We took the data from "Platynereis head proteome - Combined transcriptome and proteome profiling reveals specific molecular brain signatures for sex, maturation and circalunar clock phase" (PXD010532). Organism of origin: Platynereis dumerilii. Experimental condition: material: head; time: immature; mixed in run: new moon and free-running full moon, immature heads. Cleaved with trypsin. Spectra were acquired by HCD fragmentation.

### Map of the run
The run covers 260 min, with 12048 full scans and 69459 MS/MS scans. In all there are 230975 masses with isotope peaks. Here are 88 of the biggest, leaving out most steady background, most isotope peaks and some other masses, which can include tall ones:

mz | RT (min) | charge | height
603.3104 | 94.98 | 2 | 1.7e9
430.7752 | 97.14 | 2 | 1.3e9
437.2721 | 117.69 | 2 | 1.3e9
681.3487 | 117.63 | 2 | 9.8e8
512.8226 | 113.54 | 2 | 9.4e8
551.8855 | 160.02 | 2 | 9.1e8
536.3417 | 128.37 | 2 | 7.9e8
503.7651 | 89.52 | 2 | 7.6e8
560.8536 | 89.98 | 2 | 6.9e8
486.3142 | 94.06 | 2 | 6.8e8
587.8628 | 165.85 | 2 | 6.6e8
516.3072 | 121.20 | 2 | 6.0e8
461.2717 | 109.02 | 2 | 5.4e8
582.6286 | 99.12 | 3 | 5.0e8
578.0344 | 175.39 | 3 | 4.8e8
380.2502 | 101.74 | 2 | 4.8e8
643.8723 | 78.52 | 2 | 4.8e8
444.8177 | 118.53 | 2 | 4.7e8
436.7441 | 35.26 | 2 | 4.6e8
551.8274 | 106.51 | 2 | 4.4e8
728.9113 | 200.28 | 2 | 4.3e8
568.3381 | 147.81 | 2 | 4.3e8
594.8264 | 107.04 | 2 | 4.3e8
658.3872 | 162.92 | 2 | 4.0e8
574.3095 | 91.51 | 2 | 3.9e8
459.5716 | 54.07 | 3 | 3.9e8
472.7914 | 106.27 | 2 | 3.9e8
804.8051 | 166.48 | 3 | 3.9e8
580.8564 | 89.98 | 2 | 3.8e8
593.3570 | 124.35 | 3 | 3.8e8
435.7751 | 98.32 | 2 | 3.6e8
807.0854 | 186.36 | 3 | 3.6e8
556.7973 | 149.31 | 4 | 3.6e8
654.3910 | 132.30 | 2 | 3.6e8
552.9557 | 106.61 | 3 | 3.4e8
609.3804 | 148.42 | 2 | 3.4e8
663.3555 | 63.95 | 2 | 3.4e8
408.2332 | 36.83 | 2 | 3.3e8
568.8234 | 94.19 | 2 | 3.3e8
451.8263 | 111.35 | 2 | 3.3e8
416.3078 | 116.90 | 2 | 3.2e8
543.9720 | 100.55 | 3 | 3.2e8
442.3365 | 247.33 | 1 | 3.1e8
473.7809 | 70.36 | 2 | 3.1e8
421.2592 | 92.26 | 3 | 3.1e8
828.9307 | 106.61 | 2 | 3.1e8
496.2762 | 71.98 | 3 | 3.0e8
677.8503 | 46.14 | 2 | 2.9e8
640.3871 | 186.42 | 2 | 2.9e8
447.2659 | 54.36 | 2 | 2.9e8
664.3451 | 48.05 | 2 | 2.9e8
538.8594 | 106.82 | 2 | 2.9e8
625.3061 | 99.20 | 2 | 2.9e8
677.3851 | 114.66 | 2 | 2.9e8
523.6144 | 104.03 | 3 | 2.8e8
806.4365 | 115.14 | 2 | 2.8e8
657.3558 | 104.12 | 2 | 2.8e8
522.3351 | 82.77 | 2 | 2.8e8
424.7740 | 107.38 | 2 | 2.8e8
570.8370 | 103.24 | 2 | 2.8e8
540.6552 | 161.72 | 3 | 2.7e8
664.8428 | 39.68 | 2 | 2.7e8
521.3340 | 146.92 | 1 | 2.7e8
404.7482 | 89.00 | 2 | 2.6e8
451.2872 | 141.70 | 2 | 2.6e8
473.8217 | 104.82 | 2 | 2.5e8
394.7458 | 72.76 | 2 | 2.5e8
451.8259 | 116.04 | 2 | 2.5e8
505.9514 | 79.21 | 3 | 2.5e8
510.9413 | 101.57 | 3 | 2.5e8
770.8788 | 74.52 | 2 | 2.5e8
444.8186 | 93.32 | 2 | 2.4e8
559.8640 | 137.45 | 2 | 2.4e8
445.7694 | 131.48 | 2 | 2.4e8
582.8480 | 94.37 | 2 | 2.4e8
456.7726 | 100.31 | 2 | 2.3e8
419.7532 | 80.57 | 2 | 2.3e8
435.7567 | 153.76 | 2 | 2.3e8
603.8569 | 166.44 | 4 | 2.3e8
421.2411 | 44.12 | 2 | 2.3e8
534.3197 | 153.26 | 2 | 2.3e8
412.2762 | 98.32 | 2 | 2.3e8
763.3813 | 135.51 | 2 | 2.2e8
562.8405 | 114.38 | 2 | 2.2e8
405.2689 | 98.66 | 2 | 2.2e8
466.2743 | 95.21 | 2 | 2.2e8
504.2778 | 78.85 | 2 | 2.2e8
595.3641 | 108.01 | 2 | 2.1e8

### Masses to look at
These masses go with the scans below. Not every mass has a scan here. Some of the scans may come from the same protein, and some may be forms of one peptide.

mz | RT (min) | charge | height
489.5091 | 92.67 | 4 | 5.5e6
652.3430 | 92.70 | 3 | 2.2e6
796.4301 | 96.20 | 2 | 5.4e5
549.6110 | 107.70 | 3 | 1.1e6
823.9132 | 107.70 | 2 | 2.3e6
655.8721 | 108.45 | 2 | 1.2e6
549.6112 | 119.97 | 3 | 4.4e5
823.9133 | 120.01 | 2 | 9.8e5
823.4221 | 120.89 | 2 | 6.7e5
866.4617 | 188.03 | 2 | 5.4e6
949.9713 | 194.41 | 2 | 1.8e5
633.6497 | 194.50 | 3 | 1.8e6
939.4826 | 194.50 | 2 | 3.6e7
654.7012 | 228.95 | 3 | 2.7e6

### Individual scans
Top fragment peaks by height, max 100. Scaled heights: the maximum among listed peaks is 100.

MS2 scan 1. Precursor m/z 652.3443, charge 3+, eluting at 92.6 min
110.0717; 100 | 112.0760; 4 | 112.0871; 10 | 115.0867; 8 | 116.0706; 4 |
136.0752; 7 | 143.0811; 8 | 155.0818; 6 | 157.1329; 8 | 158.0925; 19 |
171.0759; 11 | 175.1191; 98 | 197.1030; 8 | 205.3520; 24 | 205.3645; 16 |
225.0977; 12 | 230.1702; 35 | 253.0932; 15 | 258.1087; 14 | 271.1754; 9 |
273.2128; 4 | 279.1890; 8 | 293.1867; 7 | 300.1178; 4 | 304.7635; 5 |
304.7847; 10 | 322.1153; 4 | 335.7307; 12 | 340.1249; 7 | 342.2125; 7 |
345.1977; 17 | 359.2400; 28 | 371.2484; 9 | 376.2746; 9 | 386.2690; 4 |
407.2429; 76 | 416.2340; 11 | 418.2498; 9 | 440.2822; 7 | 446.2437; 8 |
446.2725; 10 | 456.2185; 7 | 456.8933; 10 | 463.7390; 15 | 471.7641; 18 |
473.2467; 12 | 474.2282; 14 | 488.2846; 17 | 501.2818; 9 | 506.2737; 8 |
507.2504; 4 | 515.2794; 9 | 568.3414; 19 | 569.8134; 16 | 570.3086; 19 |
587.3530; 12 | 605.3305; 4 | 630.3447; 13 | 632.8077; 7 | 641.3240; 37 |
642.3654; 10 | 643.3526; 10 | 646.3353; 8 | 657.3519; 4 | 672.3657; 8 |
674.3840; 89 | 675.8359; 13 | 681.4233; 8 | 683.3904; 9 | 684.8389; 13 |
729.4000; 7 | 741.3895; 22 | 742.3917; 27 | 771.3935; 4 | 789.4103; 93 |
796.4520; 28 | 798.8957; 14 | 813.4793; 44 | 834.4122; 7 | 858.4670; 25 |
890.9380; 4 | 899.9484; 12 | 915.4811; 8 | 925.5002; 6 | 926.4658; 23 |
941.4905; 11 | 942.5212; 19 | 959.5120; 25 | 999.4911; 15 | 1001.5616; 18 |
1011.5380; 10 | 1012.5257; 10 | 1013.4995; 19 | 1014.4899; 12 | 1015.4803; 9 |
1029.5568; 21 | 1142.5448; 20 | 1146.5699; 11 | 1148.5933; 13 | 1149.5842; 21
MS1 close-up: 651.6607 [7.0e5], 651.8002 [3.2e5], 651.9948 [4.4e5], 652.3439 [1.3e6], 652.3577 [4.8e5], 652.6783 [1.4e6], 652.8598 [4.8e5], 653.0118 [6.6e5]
First choice: (+229.16)-RAQIDESHDSVEALR
P(correct): 99%
From: Myosin (A0A023PPQ5, Platynereis dumerilii)
Annotated peaks:
110.0717  Imm-H
175.1191  y1+
789.4103  y7+
674.3840  y6+
407.2429  b5++
813.4793  b5+
641.3240  b9++
230.1702  tag ion
796.4520  b5-NH3+
359.2400  y3+
926.4658  y8+
1149.5842  b8-NH3+
1029.5568  b7+
1142.5448  y10+
1013.4995  y9+
568.3414  b3-NH3+
158.0925  y1-NH3+
942.5212  b6+
1001.5616  a7+
471.7641  b6++
488.2846  y4+
253.0932  int. HD
463.7390  y8++
798.8957  b12++
684.8389  b10++
1148.5933  b8-H2O+
675.8359  b10-H2O++
587.3530  y5+
225.0977  int. SH
112.0871  Imm-R-NH3
1011.5380  b7-H2O+
1012.5257  b7-NH3+
271.1754  y2-NH3+
515.2794  b7++
197.1030  int. SH-CO
681.4233  b4-NH3+
646.3353  precursor-H2O+++
506.2737  b7-H2O++
342.2125  y3-NH3+
632.8077  b9-NH3++
293.1867  b3++
440.2822  b2-NH3+
834.4122  b13++
340.1249  int. SHD
925.5002  b6-NH3+
771.3935  y7-H2O+
386.2690  b1+
507.2504  y9++
322.1153  int. SHD-H2O
657.3519  y6-NH3+

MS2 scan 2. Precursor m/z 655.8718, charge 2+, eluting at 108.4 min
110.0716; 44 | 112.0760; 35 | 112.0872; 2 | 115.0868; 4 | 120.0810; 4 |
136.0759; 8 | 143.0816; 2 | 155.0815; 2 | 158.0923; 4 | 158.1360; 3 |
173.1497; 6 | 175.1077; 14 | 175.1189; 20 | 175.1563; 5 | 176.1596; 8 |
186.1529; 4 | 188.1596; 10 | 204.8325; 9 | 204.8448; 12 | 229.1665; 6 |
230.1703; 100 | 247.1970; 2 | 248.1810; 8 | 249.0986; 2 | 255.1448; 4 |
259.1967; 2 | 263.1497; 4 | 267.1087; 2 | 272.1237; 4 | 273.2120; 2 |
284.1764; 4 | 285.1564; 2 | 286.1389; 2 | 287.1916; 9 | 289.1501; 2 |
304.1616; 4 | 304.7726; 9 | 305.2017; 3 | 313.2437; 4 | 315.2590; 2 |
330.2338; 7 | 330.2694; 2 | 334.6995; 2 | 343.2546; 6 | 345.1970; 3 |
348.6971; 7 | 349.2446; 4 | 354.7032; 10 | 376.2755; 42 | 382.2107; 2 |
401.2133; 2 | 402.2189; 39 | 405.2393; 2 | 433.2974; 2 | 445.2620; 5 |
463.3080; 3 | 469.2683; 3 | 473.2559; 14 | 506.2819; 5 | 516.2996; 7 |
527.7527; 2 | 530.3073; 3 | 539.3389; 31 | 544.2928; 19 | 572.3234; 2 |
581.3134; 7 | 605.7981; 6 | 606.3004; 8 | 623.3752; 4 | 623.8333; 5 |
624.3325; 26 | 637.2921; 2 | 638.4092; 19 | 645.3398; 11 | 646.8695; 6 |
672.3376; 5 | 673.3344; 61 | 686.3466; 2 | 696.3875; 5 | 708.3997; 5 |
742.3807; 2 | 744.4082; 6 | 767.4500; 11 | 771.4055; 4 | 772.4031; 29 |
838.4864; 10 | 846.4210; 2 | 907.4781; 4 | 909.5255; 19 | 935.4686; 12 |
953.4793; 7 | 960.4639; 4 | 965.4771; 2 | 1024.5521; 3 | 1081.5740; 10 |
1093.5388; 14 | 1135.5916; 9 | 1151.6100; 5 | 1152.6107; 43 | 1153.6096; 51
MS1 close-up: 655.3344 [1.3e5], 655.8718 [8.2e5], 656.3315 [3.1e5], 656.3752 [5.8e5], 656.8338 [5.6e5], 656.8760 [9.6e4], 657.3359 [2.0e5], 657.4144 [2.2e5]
First choice: (+229.16)-GN(+0.98)AAEVYK(+229.16)
P(correct): 99%
From: Myosin (A0A023PPQ5, Platynereis dumerilii)
Annotated peaks:
230.1703  tag ion
673.3344  b5+
376.2755  y1+
402.2189  b2+
539.3389  y2+
772.4031  b6+
909.5255  y6+
544.2928  b4+
638.4092  y3+
473.2559  b3+
935.4686  b7+
767.4500  y4+
645.3398  a5+
838.4864  y5+
287.1916  b1+
136.0759  Imm-Y
516.2996  a4+
646.8695  precursor-H2O++
744.4082  a6+
445.2620  a3+
272.1237  int. AAE
907.4781  a7+
1024.5521  y7+
259.1967  a1+

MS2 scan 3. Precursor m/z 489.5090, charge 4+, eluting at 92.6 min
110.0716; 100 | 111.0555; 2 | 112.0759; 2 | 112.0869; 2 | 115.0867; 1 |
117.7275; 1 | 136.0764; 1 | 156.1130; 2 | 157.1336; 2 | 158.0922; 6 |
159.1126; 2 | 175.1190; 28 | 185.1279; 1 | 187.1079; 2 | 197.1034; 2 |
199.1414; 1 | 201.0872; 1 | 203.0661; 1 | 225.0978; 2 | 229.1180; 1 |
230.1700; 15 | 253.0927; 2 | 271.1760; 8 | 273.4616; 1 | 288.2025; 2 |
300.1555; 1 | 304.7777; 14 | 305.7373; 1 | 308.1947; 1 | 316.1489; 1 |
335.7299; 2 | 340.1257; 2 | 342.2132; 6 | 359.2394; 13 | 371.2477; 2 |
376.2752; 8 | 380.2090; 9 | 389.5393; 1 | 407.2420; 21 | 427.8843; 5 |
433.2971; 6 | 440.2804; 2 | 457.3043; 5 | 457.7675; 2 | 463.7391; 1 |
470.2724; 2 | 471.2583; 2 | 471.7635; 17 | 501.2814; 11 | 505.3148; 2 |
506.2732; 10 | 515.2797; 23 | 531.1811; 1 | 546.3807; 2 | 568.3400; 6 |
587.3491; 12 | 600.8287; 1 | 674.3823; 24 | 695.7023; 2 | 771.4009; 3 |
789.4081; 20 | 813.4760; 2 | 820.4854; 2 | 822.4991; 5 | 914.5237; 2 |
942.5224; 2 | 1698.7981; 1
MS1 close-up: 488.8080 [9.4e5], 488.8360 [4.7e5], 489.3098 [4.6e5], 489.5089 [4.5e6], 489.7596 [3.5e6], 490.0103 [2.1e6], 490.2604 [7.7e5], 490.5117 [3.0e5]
Same neutral mass as scan 1, at another charge and at about the same time. The peaks in common include scan 1's b6++, b7++, y1+, y3+, y5+, y6+, y7+ and y8++.
First choice: (+229.16)-RAQIDESHDSVEALR
P(correct): 99%
From: Myosin (A0A023PPQ5, Platynereis dumerilii)
Annotated peaks:
110.0716  Imm-H
175.1190  y1+
674.3823  y6+
515.2797  b7++
407.2420  b5++
789.4081  y7+
471.7635  b6++
230.1700  tag ion
359.2394  y3+
587.3491  y5+
506.2732  b7-H2O++
271.1760  y2-NH3+
568.3400  b3-NH3+
158.0922  y1-NH3+
342.2132  y3-NH3+
457.3043  b2+
427.8843  b9+++
771.4009  y7-H2O+
253.0927  int. HD
157.1336  int. AL-CO
942.5224  b6+
159.1126  int. SV-CO
197.1034  int. SH-CO
225.0978  int. SH
187.1079  int. SV
813.4760  b5+
440.2804  b2-NH3+
470.2724  y4-H2O+
914.5237  a6+
288.2025  y2+
471.2583  y4-NH3+
112.0869  Imm-R-NH3
340.1257  int. SHD
300.1555  int. VEA
316.1489  int. SVE
463.7391  y8++
185.1279  int. AL
389.5393  b8+++
203.0661  int. DS
229.1180  int. ID
201.0872  int. EA

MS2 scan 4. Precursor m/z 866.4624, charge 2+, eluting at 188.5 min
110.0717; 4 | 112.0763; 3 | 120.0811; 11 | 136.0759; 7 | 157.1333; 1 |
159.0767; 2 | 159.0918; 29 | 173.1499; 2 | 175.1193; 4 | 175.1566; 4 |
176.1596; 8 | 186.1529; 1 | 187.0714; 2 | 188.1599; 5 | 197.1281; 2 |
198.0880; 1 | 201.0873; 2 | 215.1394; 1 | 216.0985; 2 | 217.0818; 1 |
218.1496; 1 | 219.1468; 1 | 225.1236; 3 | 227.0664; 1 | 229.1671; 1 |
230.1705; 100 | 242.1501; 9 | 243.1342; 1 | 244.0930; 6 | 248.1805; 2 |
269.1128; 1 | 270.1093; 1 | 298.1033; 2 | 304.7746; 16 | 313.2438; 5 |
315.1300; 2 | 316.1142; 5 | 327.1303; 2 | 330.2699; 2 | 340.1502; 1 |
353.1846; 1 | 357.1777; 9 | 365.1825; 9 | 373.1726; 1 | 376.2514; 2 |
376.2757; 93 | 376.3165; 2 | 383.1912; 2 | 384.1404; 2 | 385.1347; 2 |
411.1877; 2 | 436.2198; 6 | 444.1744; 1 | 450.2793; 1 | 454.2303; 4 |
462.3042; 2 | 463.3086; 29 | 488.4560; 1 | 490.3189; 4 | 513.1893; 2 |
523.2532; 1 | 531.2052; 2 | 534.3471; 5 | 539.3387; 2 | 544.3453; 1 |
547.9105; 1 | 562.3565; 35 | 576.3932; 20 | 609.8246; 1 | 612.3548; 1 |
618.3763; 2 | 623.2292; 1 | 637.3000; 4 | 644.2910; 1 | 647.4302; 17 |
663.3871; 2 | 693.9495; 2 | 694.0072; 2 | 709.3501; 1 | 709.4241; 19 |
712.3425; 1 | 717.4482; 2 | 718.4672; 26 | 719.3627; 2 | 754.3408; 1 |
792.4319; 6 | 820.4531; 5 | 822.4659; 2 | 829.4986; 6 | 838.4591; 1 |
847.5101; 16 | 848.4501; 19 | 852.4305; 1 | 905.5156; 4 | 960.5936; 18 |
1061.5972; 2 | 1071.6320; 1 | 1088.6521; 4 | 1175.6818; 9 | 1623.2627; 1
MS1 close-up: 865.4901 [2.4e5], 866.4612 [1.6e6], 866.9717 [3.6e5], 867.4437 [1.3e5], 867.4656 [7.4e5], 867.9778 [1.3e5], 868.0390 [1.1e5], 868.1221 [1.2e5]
First choice: LQDAESQLEAALSK(+229.16)
P(correct): 90%
From: Myosin (A0A023PPQ5, Platynereis dumerilii)
Annotated peaks:
230.1705  tag ion
376.2757  y1+
463.3086  y2+
718.4672  y5+
576.3932  y3+
960.5936  y7+
647.4302  y4+
847.5101  y6+
242.1501  b2+
1175.6818  y9+
357.1777  b3+
829.4986  y6-H2O+
316.1142  int. DAE
1088.6521  y8+
225.1236  b2-NH3+
315.1300  int. QDA
298.1033  int. DAE-H2O
411.1877  b4-NH3+
340.1502  b3-NH3+
1071.6320  y8-NH3+
754.3408  b7-H2O+
444.1744  int. QDAE
644.2910  b6+

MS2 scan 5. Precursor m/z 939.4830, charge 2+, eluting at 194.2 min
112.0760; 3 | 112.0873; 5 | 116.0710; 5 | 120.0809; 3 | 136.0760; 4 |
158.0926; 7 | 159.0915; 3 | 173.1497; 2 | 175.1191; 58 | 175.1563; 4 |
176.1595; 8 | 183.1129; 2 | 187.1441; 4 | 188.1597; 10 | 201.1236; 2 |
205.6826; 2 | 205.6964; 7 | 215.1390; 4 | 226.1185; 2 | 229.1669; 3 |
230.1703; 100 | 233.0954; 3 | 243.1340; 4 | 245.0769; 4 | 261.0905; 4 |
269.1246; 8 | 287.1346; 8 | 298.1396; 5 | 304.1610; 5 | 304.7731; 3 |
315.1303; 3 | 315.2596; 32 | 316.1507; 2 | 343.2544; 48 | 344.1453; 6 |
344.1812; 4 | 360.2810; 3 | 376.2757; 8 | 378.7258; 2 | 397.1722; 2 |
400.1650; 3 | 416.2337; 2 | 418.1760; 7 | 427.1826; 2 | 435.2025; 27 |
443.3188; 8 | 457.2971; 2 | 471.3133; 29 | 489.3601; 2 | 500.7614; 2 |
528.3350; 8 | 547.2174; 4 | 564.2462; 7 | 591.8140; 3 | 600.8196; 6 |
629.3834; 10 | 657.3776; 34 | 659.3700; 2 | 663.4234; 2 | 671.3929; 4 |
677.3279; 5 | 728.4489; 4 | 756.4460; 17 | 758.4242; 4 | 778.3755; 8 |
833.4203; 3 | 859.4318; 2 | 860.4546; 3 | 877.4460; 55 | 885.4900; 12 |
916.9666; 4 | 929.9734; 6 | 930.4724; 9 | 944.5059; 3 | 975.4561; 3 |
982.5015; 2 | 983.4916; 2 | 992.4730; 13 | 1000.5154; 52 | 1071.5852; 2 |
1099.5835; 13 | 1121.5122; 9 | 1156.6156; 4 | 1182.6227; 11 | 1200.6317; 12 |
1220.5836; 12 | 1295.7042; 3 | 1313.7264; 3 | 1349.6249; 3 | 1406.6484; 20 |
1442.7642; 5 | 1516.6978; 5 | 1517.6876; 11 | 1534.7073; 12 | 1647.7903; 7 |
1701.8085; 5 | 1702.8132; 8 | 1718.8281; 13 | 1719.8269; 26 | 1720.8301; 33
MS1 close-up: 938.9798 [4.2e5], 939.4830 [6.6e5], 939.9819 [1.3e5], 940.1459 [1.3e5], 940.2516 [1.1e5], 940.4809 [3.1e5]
First choice: (+229.16)-LQGEVEDVTIEMER as its M+1 isotope
P(correct): 99%
From: Myosin (A0A023PPQ5, Platynereis dumerilii)
Annotated peaks:
230.1703  tag ion
175.1191  y1+
877.4460  y7+
1000.5154  b7+
343.2544  b1+
657.3776  b4+
315.2596  a1+
471.3133  b2+
435.2025  y3+
1406.6484  y12+
756.4460  b5+
1099.5835  b8+
992.4730  y8+
1200.6317  b9+
885.4900  b6+
1220.5836  y10+
1534.7073  y13+
1182.6227  b9-H2O+
1517.6876  y13-NH3+
629.3834  a4+
930.4724  precursor-NH3++
1121.5122  y9+
528.3350  b3+
778.3755  y6+
443.3188  a2+
287.1346  y2-NH3+
564.2462  y4+
158.0926  y1-NH3+
418.1760  y3-NH3+
929.9734  precursor-H2O++
344.1453  int. VED
304.1610  y2+
677.3279  y5+
1442.7642  b11+
1516.6978  y13-H2O+
112.0873  Imm-R-NH3
298.1396  int. DVT-H2O
245.0769  int. ED
187.1441  int. TI-CO
243.1340  int. IE
728.4489  a5+
261.0905  int. EM
215.1390  int. TI
547.2174  y4-NH3+
344.1812  int. TIE
1313.7264  b10+
315.1303  int. QGE
1349.6249  y11+
233.0954  int. EM-CO
1295.7042  b10-H2O+
1071.5852  a8+
183.1129  int. VT-H2O
316.1507  int. DVT
859.4318  y7-H2O+
983.4916  b7-NH3+
982.5015  b7-H2O+
201.1236  int. VT

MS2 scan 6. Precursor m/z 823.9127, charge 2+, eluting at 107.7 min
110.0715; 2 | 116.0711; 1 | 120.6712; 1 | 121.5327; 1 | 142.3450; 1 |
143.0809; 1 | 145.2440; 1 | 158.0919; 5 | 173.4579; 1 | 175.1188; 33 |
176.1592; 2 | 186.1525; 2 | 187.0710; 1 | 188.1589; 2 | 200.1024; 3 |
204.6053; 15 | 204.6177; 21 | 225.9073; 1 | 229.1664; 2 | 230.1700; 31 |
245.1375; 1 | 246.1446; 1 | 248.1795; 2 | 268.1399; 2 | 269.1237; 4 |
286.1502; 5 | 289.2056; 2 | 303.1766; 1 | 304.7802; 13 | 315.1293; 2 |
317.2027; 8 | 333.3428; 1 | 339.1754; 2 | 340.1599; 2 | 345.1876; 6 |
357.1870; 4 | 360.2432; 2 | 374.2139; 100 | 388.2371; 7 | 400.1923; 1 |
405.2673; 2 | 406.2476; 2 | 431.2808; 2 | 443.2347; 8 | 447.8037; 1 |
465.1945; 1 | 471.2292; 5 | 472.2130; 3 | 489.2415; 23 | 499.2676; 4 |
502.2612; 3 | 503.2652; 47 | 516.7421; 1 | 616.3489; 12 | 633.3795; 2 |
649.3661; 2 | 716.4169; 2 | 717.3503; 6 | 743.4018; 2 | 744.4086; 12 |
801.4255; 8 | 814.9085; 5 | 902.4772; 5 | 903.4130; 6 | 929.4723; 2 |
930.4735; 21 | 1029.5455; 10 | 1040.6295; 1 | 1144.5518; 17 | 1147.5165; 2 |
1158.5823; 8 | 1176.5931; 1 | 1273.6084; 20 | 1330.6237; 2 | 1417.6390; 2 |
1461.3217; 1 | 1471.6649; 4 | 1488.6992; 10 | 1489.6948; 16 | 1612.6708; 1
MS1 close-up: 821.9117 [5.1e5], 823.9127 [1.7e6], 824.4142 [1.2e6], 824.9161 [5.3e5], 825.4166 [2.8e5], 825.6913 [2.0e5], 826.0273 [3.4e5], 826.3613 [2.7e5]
First choice: (+229.16)-SADLQGEVEN(+0.98)AQR
P(correct): 99%
From: Myosin (A0A023PPQ5, Platynereis dumerilii)
Annotated peaks:
374.2139  y3+
503.2652  b3+
175.1188  y1+
230.1700  tag ion
489.2415  y4+
930.4735  b7+
1273.6084  b10+
1144.5518  y10+
616.3489  b4+
744.4086  b5+
1029.5455  b8+
1158.5823  b9+
317.2027  b1+
801.4255  b6+
388.2371  b2+
717.3503  y6+
903.4130  y8+
814.9085  precursor-H2O++
902.4772  a7+
471.2292  y4-H2O+
158.0919  y1-NH3+
286.1502  y2-NH3+
357.1870  y3-NH3+
472.2130  y4-NH3+
200.1024  int. AQ
716.4169  a5+
360.2432  a2+
1330.6237  y12+
289.2056  a1+
315.1293  int. QGE
303.1766  y2+
187.0710  int. AD

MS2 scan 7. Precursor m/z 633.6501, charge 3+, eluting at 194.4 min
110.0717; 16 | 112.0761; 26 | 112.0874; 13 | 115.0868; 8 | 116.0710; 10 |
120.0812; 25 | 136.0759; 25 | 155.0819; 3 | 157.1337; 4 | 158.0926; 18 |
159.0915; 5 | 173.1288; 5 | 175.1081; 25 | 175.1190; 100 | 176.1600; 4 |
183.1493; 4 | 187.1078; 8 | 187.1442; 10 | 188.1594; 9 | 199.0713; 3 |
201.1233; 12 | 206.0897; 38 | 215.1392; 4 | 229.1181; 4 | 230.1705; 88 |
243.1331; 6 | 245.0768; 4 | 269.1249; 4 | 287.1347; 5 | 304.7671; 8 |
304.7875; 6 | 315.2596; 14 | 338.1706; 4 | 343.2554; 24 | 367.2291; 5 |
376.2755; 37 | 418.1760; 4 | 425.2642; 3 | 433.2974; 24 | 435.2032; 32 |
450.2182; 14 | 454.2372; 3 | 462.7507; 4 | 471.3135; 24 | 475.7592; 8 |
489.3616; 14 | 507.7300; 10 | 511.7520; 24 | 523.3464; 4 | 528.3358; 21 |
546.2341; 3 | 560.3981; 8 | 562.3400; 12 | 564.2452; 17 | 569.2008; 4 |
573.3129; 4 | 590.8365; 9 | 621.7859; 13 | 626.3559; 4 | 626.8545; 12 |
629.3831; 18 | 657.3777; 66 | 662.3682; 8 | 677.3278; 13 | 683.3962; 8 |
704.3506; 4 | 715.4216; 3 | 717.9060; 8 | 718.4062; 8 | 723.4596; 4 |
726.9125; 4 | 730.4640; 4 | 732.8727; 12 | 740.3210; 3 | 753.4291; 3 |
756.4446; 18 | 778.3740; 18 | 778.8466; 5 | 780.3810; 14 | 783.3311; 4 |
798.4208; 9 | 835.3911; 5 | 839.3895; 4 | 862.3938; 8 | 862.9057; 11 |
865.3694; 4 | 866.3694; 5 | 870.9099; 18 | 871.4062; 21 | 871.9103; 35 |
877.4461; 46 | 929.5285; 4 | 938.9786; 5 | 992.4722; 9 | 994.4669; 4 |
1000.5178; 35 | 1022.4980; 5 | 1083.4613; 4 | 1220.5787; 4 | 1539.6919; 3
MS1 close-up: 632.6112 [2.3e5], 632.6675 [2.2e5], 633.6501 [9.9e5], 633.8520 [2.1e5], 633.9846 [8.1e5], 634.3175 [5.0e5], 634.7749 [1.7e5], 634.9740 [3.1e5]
First choice: (+229.16)-LQGEVEDVTIEMER with a sodium ion in place of a proton (+21.982 Da) (unlocalised)
P(correct): 90%
From: Myosin (A0A023PPQ5, Platynereis dumerilii)
Annotated peaks:
175.1190  y1+
230.1705  tag ion
657.3777  b4+
877.4461  y7+
435.2032  y3+
343.2554  b1+
471.3135  b2+
528.3358  b3+
756.4446  b5+
629.3831  a4+
158.0926  y1-NH3+
778.3740  y6+
564.2452  y4+
315.2596  a1+
677.3278  y5+
112.0874  Imm-R-NH3
621.7859  y10++
507.7300  y8++
1022.4980  b7+
778.8466  y13++
287.1347  y2-NH3+
418.1760  y3-NH3+
546.2341  y4-H2O+

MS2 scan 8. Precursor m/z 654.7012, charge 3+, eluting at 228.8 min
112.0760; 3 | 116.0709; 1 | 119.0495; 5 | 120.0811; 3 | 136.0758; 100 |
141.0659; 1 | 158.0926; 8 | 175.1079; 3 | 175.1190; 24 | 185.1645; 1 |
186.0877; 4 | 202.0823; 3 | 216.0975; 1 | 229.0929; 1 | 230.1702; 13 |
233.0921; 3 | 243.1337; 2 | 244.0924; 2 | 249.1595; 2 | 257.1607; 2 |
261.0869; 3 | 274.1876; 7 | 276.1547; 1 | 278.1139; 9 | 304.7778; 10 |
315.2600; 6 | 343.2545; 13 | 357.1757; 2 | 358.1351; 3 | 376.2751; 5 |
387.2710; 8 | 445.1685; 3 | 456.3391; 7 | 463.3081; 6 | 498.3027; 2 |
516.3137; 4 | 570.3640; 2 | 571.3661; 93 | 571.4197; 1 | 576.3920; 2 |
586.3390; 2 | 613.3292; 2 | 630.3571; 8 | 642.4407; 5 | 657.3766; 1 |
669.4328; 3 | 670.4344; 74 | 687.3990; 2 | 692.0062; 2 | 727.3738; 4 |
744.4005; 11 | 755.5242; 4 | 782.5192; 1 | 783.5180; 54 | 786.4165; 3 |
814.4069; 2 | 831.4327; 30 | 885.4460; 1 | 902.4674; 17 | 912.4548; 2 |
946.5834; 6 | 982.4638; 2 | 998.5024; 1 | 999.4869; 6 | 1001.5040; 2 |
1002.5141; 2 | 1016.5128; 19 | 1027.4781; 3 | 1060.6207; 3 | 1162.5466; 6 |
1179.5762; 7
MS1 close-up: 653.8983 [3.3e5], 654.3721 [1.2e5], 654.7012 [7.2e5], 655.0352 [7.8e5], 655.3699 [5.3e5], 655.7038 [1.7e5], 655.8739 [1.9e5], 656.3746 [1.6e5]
First choice: (+229.16)-LQDAESQLEAALSK(+229.16) as its M+1 isotope
P(correct): 70%
From: Myosin (A0A023PPQ5, Platynereis dumerilii), if the peptide is right
Annotated peaks:
343.2545  b1+
230.1702  tag ion
315.2600  a1+
463.3081  y2+
376.2751  y1+
786.4165  b5+
586.3390  b3+
1002.5141  b7+ 13C
576.3920  y3+
1001.5040  b7+
657.3766  b4+

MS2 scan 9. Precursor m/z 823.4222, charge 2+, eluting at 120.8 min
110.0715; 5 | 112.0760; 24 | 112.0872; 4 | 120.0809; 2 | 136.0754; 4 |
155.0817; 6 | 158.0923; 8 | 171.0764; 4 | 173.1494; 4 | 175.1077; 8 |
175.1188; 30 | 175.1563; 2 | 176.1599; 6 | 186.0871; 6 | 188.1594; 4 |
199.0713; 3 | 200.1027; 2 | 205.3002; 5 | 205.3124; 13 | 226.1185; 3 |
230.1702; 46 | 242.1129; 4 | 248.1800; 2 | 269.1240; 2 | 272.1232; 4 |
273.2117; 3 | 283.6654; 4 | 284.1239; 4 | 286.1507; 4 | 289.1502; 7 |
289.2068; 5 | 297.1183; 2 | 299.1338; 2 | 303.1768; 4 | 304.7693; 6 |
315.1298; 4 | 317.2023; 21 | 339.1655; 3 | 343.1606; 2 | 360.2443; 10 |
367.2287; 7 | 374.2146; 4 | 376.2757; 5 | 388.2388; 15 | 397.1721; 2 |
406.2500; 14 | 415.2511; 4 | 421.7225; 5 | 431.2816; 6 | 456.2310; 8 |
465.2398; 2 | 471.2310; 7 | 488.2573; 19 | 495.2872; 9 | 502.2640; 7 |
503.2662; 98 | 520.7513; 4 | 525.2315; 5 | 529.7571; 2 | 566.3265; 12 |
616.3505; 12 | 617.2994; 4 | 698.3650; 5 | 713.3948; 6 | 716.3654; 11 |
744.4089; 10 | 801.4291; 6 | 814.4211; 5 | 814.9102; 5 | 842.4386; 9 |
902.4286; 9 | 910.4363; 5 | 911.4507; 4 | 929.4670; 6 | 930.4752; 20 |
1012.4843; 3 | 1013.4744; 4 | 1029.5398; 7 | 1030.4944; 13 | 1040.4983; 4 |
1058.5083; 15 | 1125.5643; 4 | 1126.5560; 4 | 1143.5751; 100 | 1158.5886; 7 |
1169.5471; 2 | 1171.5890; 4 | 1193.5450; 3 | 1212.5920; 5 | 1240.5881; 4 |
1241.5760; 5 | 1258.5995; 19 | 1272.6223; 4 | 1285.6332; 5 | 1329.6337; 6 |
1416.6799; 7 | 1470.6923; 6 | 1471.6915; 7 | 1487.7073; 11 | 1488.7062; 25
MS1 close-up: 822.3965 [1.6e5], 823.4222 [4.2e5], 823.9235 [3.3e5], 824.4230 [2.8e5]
Relative to scan 6, the neutral mass is about 0.98 Da lighter. Shared peaks include scan 6's b5+, b6+, b7+, b8+, b9+, y1+, y2+ and y3+. Moved by the same mass: that scan's b10+ to 1272.6223, y4+ to 488.2573, y6+ to 716.3654, y8+ to 902.4286, y10+ to 1143.5751.
First choice: (+229.16)-SADLQGEVENAQR
P(correct): 99%
From: Myosin (A0A023PPQ5, Platynereis dumerilii)
Annotated peaks:
1143.5751  y10+
503.2662  b3+
230.1702  tag ion
175.1188  y1+
317.2023  b1+
930.4752  b7+
1258.5995  y11+
488.2573  y4+
388.2388  b2+
1030.4944  y9+
616.3505  b4+
716.3654  y6+
360.2443  a2+
744.4089  b5+
902.4286  y8+
158.0923  y1-NH3+
471.2310  y4-NH3+
1158.5886  b9+
1029.5398  b8+
1329.6337  y12+
186.0871  int. QG
801.4291  b6+
814.4211  precursor-H2O++
289.2068  a1+
814.9102  precursor-NH3++
1241.5760  y11-NH3+
1240.5881  y11-H2O+
374.2146  y3+
1272.6223  b10+
1126.5560  y10-NH3+
112.0872  Imm-R-NH3
286.1507  y2-NH3+
1125.5643  y10-H2O+
617.2994  y5+
303.1768  y2+
315.1298  int. QGE
1012.4843  y9-H2O+
200.1027  int. AQ
297.1183  int. QGE-H2O
343.1606  int. VEN

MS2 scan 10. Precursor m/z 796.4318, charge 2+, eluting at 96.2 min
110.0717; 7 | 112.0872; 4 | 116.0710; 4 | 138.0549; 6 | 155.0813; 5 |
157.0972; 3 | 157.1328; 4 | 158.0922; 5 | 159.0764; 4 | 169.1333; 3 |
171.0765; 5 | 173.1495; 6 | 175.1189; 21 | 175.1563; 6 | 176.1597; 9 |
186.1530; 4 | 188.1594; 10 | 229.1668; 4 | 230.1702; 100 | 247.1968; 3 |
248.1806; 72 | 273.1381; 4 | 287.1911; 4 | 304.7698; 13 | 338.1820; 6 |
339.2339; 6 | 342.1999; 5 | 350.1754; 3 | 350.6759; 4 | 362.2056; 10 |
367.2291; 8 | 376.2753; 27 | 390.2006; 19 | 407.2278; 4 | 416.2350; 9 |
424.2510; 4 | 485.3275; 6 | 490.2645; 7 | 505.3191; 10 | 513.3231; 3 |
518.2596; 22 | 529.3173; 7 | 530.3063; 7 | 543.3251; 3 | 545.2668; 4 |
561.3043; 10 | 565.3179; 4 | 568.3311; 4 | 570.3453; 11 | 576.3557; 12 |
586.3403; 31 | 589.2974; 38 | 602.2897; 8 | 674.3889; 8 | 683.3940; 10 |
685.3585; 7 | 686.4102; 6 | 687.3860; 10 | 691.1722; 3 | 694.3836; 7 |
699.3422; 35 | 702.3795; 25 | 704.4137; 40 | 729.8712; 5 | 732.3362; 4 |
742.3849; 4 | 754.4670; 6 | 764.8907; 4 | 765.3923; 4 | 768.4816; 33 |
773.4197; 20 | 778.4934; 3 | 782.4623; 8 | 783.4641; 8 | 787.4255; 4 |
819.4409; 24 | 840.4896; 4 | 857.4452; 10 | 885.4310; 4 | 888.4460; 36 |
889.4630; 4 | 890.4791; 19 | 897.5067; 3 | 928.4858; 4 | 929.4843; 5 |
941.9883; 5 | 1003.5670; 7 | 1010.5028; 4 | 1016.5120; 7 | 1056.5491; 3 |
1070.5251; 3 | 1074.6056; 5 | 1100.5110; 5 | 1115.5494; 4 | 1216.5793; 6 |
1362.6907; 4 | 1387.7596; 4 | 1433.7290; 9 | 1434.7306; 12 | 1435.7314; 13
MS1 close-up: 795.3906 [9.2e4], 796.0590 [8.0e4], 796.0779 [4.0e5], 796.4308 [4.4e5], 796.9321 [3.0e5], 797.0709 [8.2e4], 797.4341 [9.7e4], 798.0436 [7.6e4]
First choice: (+229.16)-C(+57.02)QAIAN(+0.98)QAEK(+229.16)
P(correct): 99%
From: Myosin (A0A023PPQ5, Platynereis dumerilii)
Annotated peaks:
230.1702  tag ion
704.4137  y4+
589.2974  b3+
888.4460  b6+
376.2753  y1+
702.3795  b4+
819.4409  y5+
518.2596  b2+
773.4197  b5+
390.2006  b1+
890.4791  y6+
576.3557  y3+
362.2056  a1+
687.3860  y4-NH3+
505.3191  y2+
561.3043  a3+
674.3889  a4+
685.3585  b4-NH3+
1016.5120  b7+
490.2645  a2+
1003.5670  y7+
686.4102  y4-H2O+
1216.5793  b9+
1074.6056  y8+
787.4255  precursor-H2O++
1070.5251  b8-NH3+

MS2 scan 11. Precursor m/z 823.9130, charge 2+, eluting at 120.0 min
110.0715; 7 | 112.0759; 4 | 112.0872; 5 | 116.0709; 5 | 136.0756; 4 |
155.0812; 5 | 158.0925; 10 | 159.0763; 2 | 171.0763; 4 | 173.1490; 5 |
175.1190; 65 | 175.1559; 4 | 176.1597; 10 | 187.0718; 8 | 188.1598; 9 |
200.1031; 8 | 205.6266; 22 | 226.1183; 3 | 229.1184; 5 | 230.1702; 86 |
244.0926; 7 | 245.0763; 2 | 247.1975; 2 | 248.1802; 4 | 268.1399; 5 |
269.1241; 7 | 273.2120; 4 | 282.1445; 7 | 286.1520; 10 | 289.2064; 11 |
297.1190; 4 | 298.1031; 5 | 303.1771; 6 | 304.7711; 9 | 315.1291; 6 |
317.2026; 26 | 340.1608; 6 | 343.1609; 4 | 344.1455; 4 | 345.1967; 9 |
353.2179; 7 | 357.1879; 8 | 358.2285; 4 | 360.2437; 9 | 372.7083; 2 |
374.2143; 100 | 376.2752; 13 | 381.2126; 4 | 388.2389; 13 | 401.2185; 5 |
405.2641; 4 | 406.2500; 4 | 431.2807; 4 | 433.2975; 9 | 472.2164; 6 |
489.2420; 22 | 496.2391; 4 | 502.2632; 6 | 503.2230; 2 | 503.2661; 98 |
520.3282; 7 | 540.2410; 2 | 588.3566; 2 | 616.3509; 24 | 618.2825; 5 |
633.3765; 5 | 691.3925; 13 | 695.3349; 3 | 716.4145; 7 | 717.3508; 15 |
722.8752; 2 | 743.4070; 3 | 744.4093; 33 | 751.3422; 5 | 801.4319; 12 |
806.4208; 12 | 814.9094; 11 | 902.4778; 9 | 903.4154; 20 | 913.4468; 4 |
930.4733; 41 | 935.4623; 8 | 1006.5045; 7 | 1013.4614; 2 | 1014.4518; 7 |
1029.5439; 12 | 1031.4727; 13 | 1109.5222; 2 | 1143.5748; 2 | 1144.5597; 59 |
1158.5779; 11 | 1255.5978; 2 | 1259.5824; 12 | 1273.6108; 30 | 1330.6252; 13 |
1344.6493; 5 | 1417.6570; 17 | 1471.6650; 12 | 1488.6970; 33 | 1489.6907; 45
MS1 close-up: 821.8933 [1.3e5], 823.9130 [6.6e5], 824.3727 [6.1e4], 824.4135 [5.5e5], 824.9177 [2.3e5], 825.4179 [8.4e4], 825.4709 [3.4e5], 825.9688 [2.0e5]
The same precursor as scan 6, but 12 min later. Recurring here: that scan's y1+, y2+, y3+, y4+, y6+, y8+, y10+ and y12+.
First choice: (+229.16)-SADLQGEVEN(+0.98)AQR
P(correct): 99%
From: Myosin (A0A023PPQ5, Platynereis dumerilii)
Annotated peaks:
374.2143  y3+
503.2661  b3+
230.1702  tag ion
175.1190  y1+
1144.5597  y10+
930.4733  b7+
744.4093  b5+
1273.6108  b10+
317.2026  b1+
616.3509  b4+
489.2420  y4+
903.4154  y8+
717.3508  y6+
1031.4727  y9+
1330.6252  y12+
388.2389  b2+
1259.5824  y11+
801.4319  b6+
1029.5439  b8+
1158.5779  b9+
814.9094  precursor-H2O++
289.2064  a1+
158.0925  y1-NH3+
286.1520  y2-NH3+
360.2437  a2+
902.4778  a7+
187.0718  int. AD
200.1031  int. AQ
357.1879  y3-NH3+
1014.4518  y9-NH3+
716.4145  a5+
315.1291  int. QGE
303.1771  y2+
472.2164  y4-NH3+
1344.6493  b11+
229.1184  int. DL
112.0872  Imm-R-NH3
618.2825  y5+
297.1190  int. QGE-H2O
913.4468  b7-NH3+
344.1455  int. VEN(+0.98)
159.0763  int. AD-CO
245.0763  int. EN(+0.98)
1255.5978  b10-H2O+
1013.4614  y9-H2O+
588.3566  a4+

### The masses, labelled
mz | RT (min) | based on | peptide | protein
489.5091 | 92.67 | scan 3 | (+229.16)-RAQIDESHDSVEALR | Myosin (A0A023PPQ5)
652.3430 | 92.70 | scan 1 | (+229.16)-RAQIDESHDSVEALR | Myosin (A0A023PPQ5)
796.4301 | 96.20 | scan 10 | (+229.16)-C(+57.02)QAIAN(+0.98)QAEK(+229.16) | Myosin (A0A023PPQ5)
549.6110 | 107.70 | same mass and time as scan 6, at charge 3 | (+229.16)-SADLQGEVEN(+0.98)AQR | Myosin (A0A023PPQ5)
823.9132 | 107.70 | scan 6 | (+229.16)-SADLQGEVEN(+0.98)AQR | Myosin (A0A023PPQ5)
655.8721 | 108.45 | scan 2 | (+229.16)-GN(+0.98)AAEVYK(+229.16) | Myosin (A0A023PPQ5)
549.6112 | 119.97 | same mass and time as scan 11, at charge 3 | (+229.16)-SADLQGEVEN(+0.98)AQR | Myosin (A0A023PPQ5)
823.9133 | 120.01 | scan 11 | (+229.16)-SADLQGEVEN(+0.98)AQR | Myosin (A0A023PPQ5)
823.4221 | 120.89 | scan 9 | (+229.16)-SADLQGEVENAQR | Myosin (A0A023PPQ5)
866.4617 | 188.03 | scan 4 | LQDAESQLEAALSK(+229.16) | Myosin (A0A023PPQ5)
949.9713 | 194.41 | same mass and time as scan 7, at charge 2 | (+229.16)-LQGEVEDVTIEMER, carrying a sodium ion in place of a proton (+21.982 Da) at an undetermined site | Myosin (A0A023PPQ5)
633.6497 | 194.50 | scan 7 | (+229.16)-LQGEVEDVTIEMER with a sodium ion in place of a proton (+21.982 Da) (unlocalised) | Myosin (A0A023PPQ5)
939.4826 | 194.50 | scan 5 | (+229.16)-LQGEVEDVTIEMER as its M+1 isotope | Myosin (A0A023PPQ5)
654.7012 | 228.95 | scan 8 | (+229.16)-LQDAESQLEAALSK(+229.16) as its M+1 isotope (uncertain) | Myosin (A0A023PPQ5), if the peptide is right

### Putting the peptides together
- Scans 1, 2, 3, 4, 5, 6, 7, 9, 10 and 11: 6 peptides of Myosin (A0A023PPQ5, Platynereis dumerilii). These scans cover residues 1397-1410, 1421-1444, 1460-1472, 1476-1483 and 1485-1499 of its 1952 residues. Scan 8 may belong here too.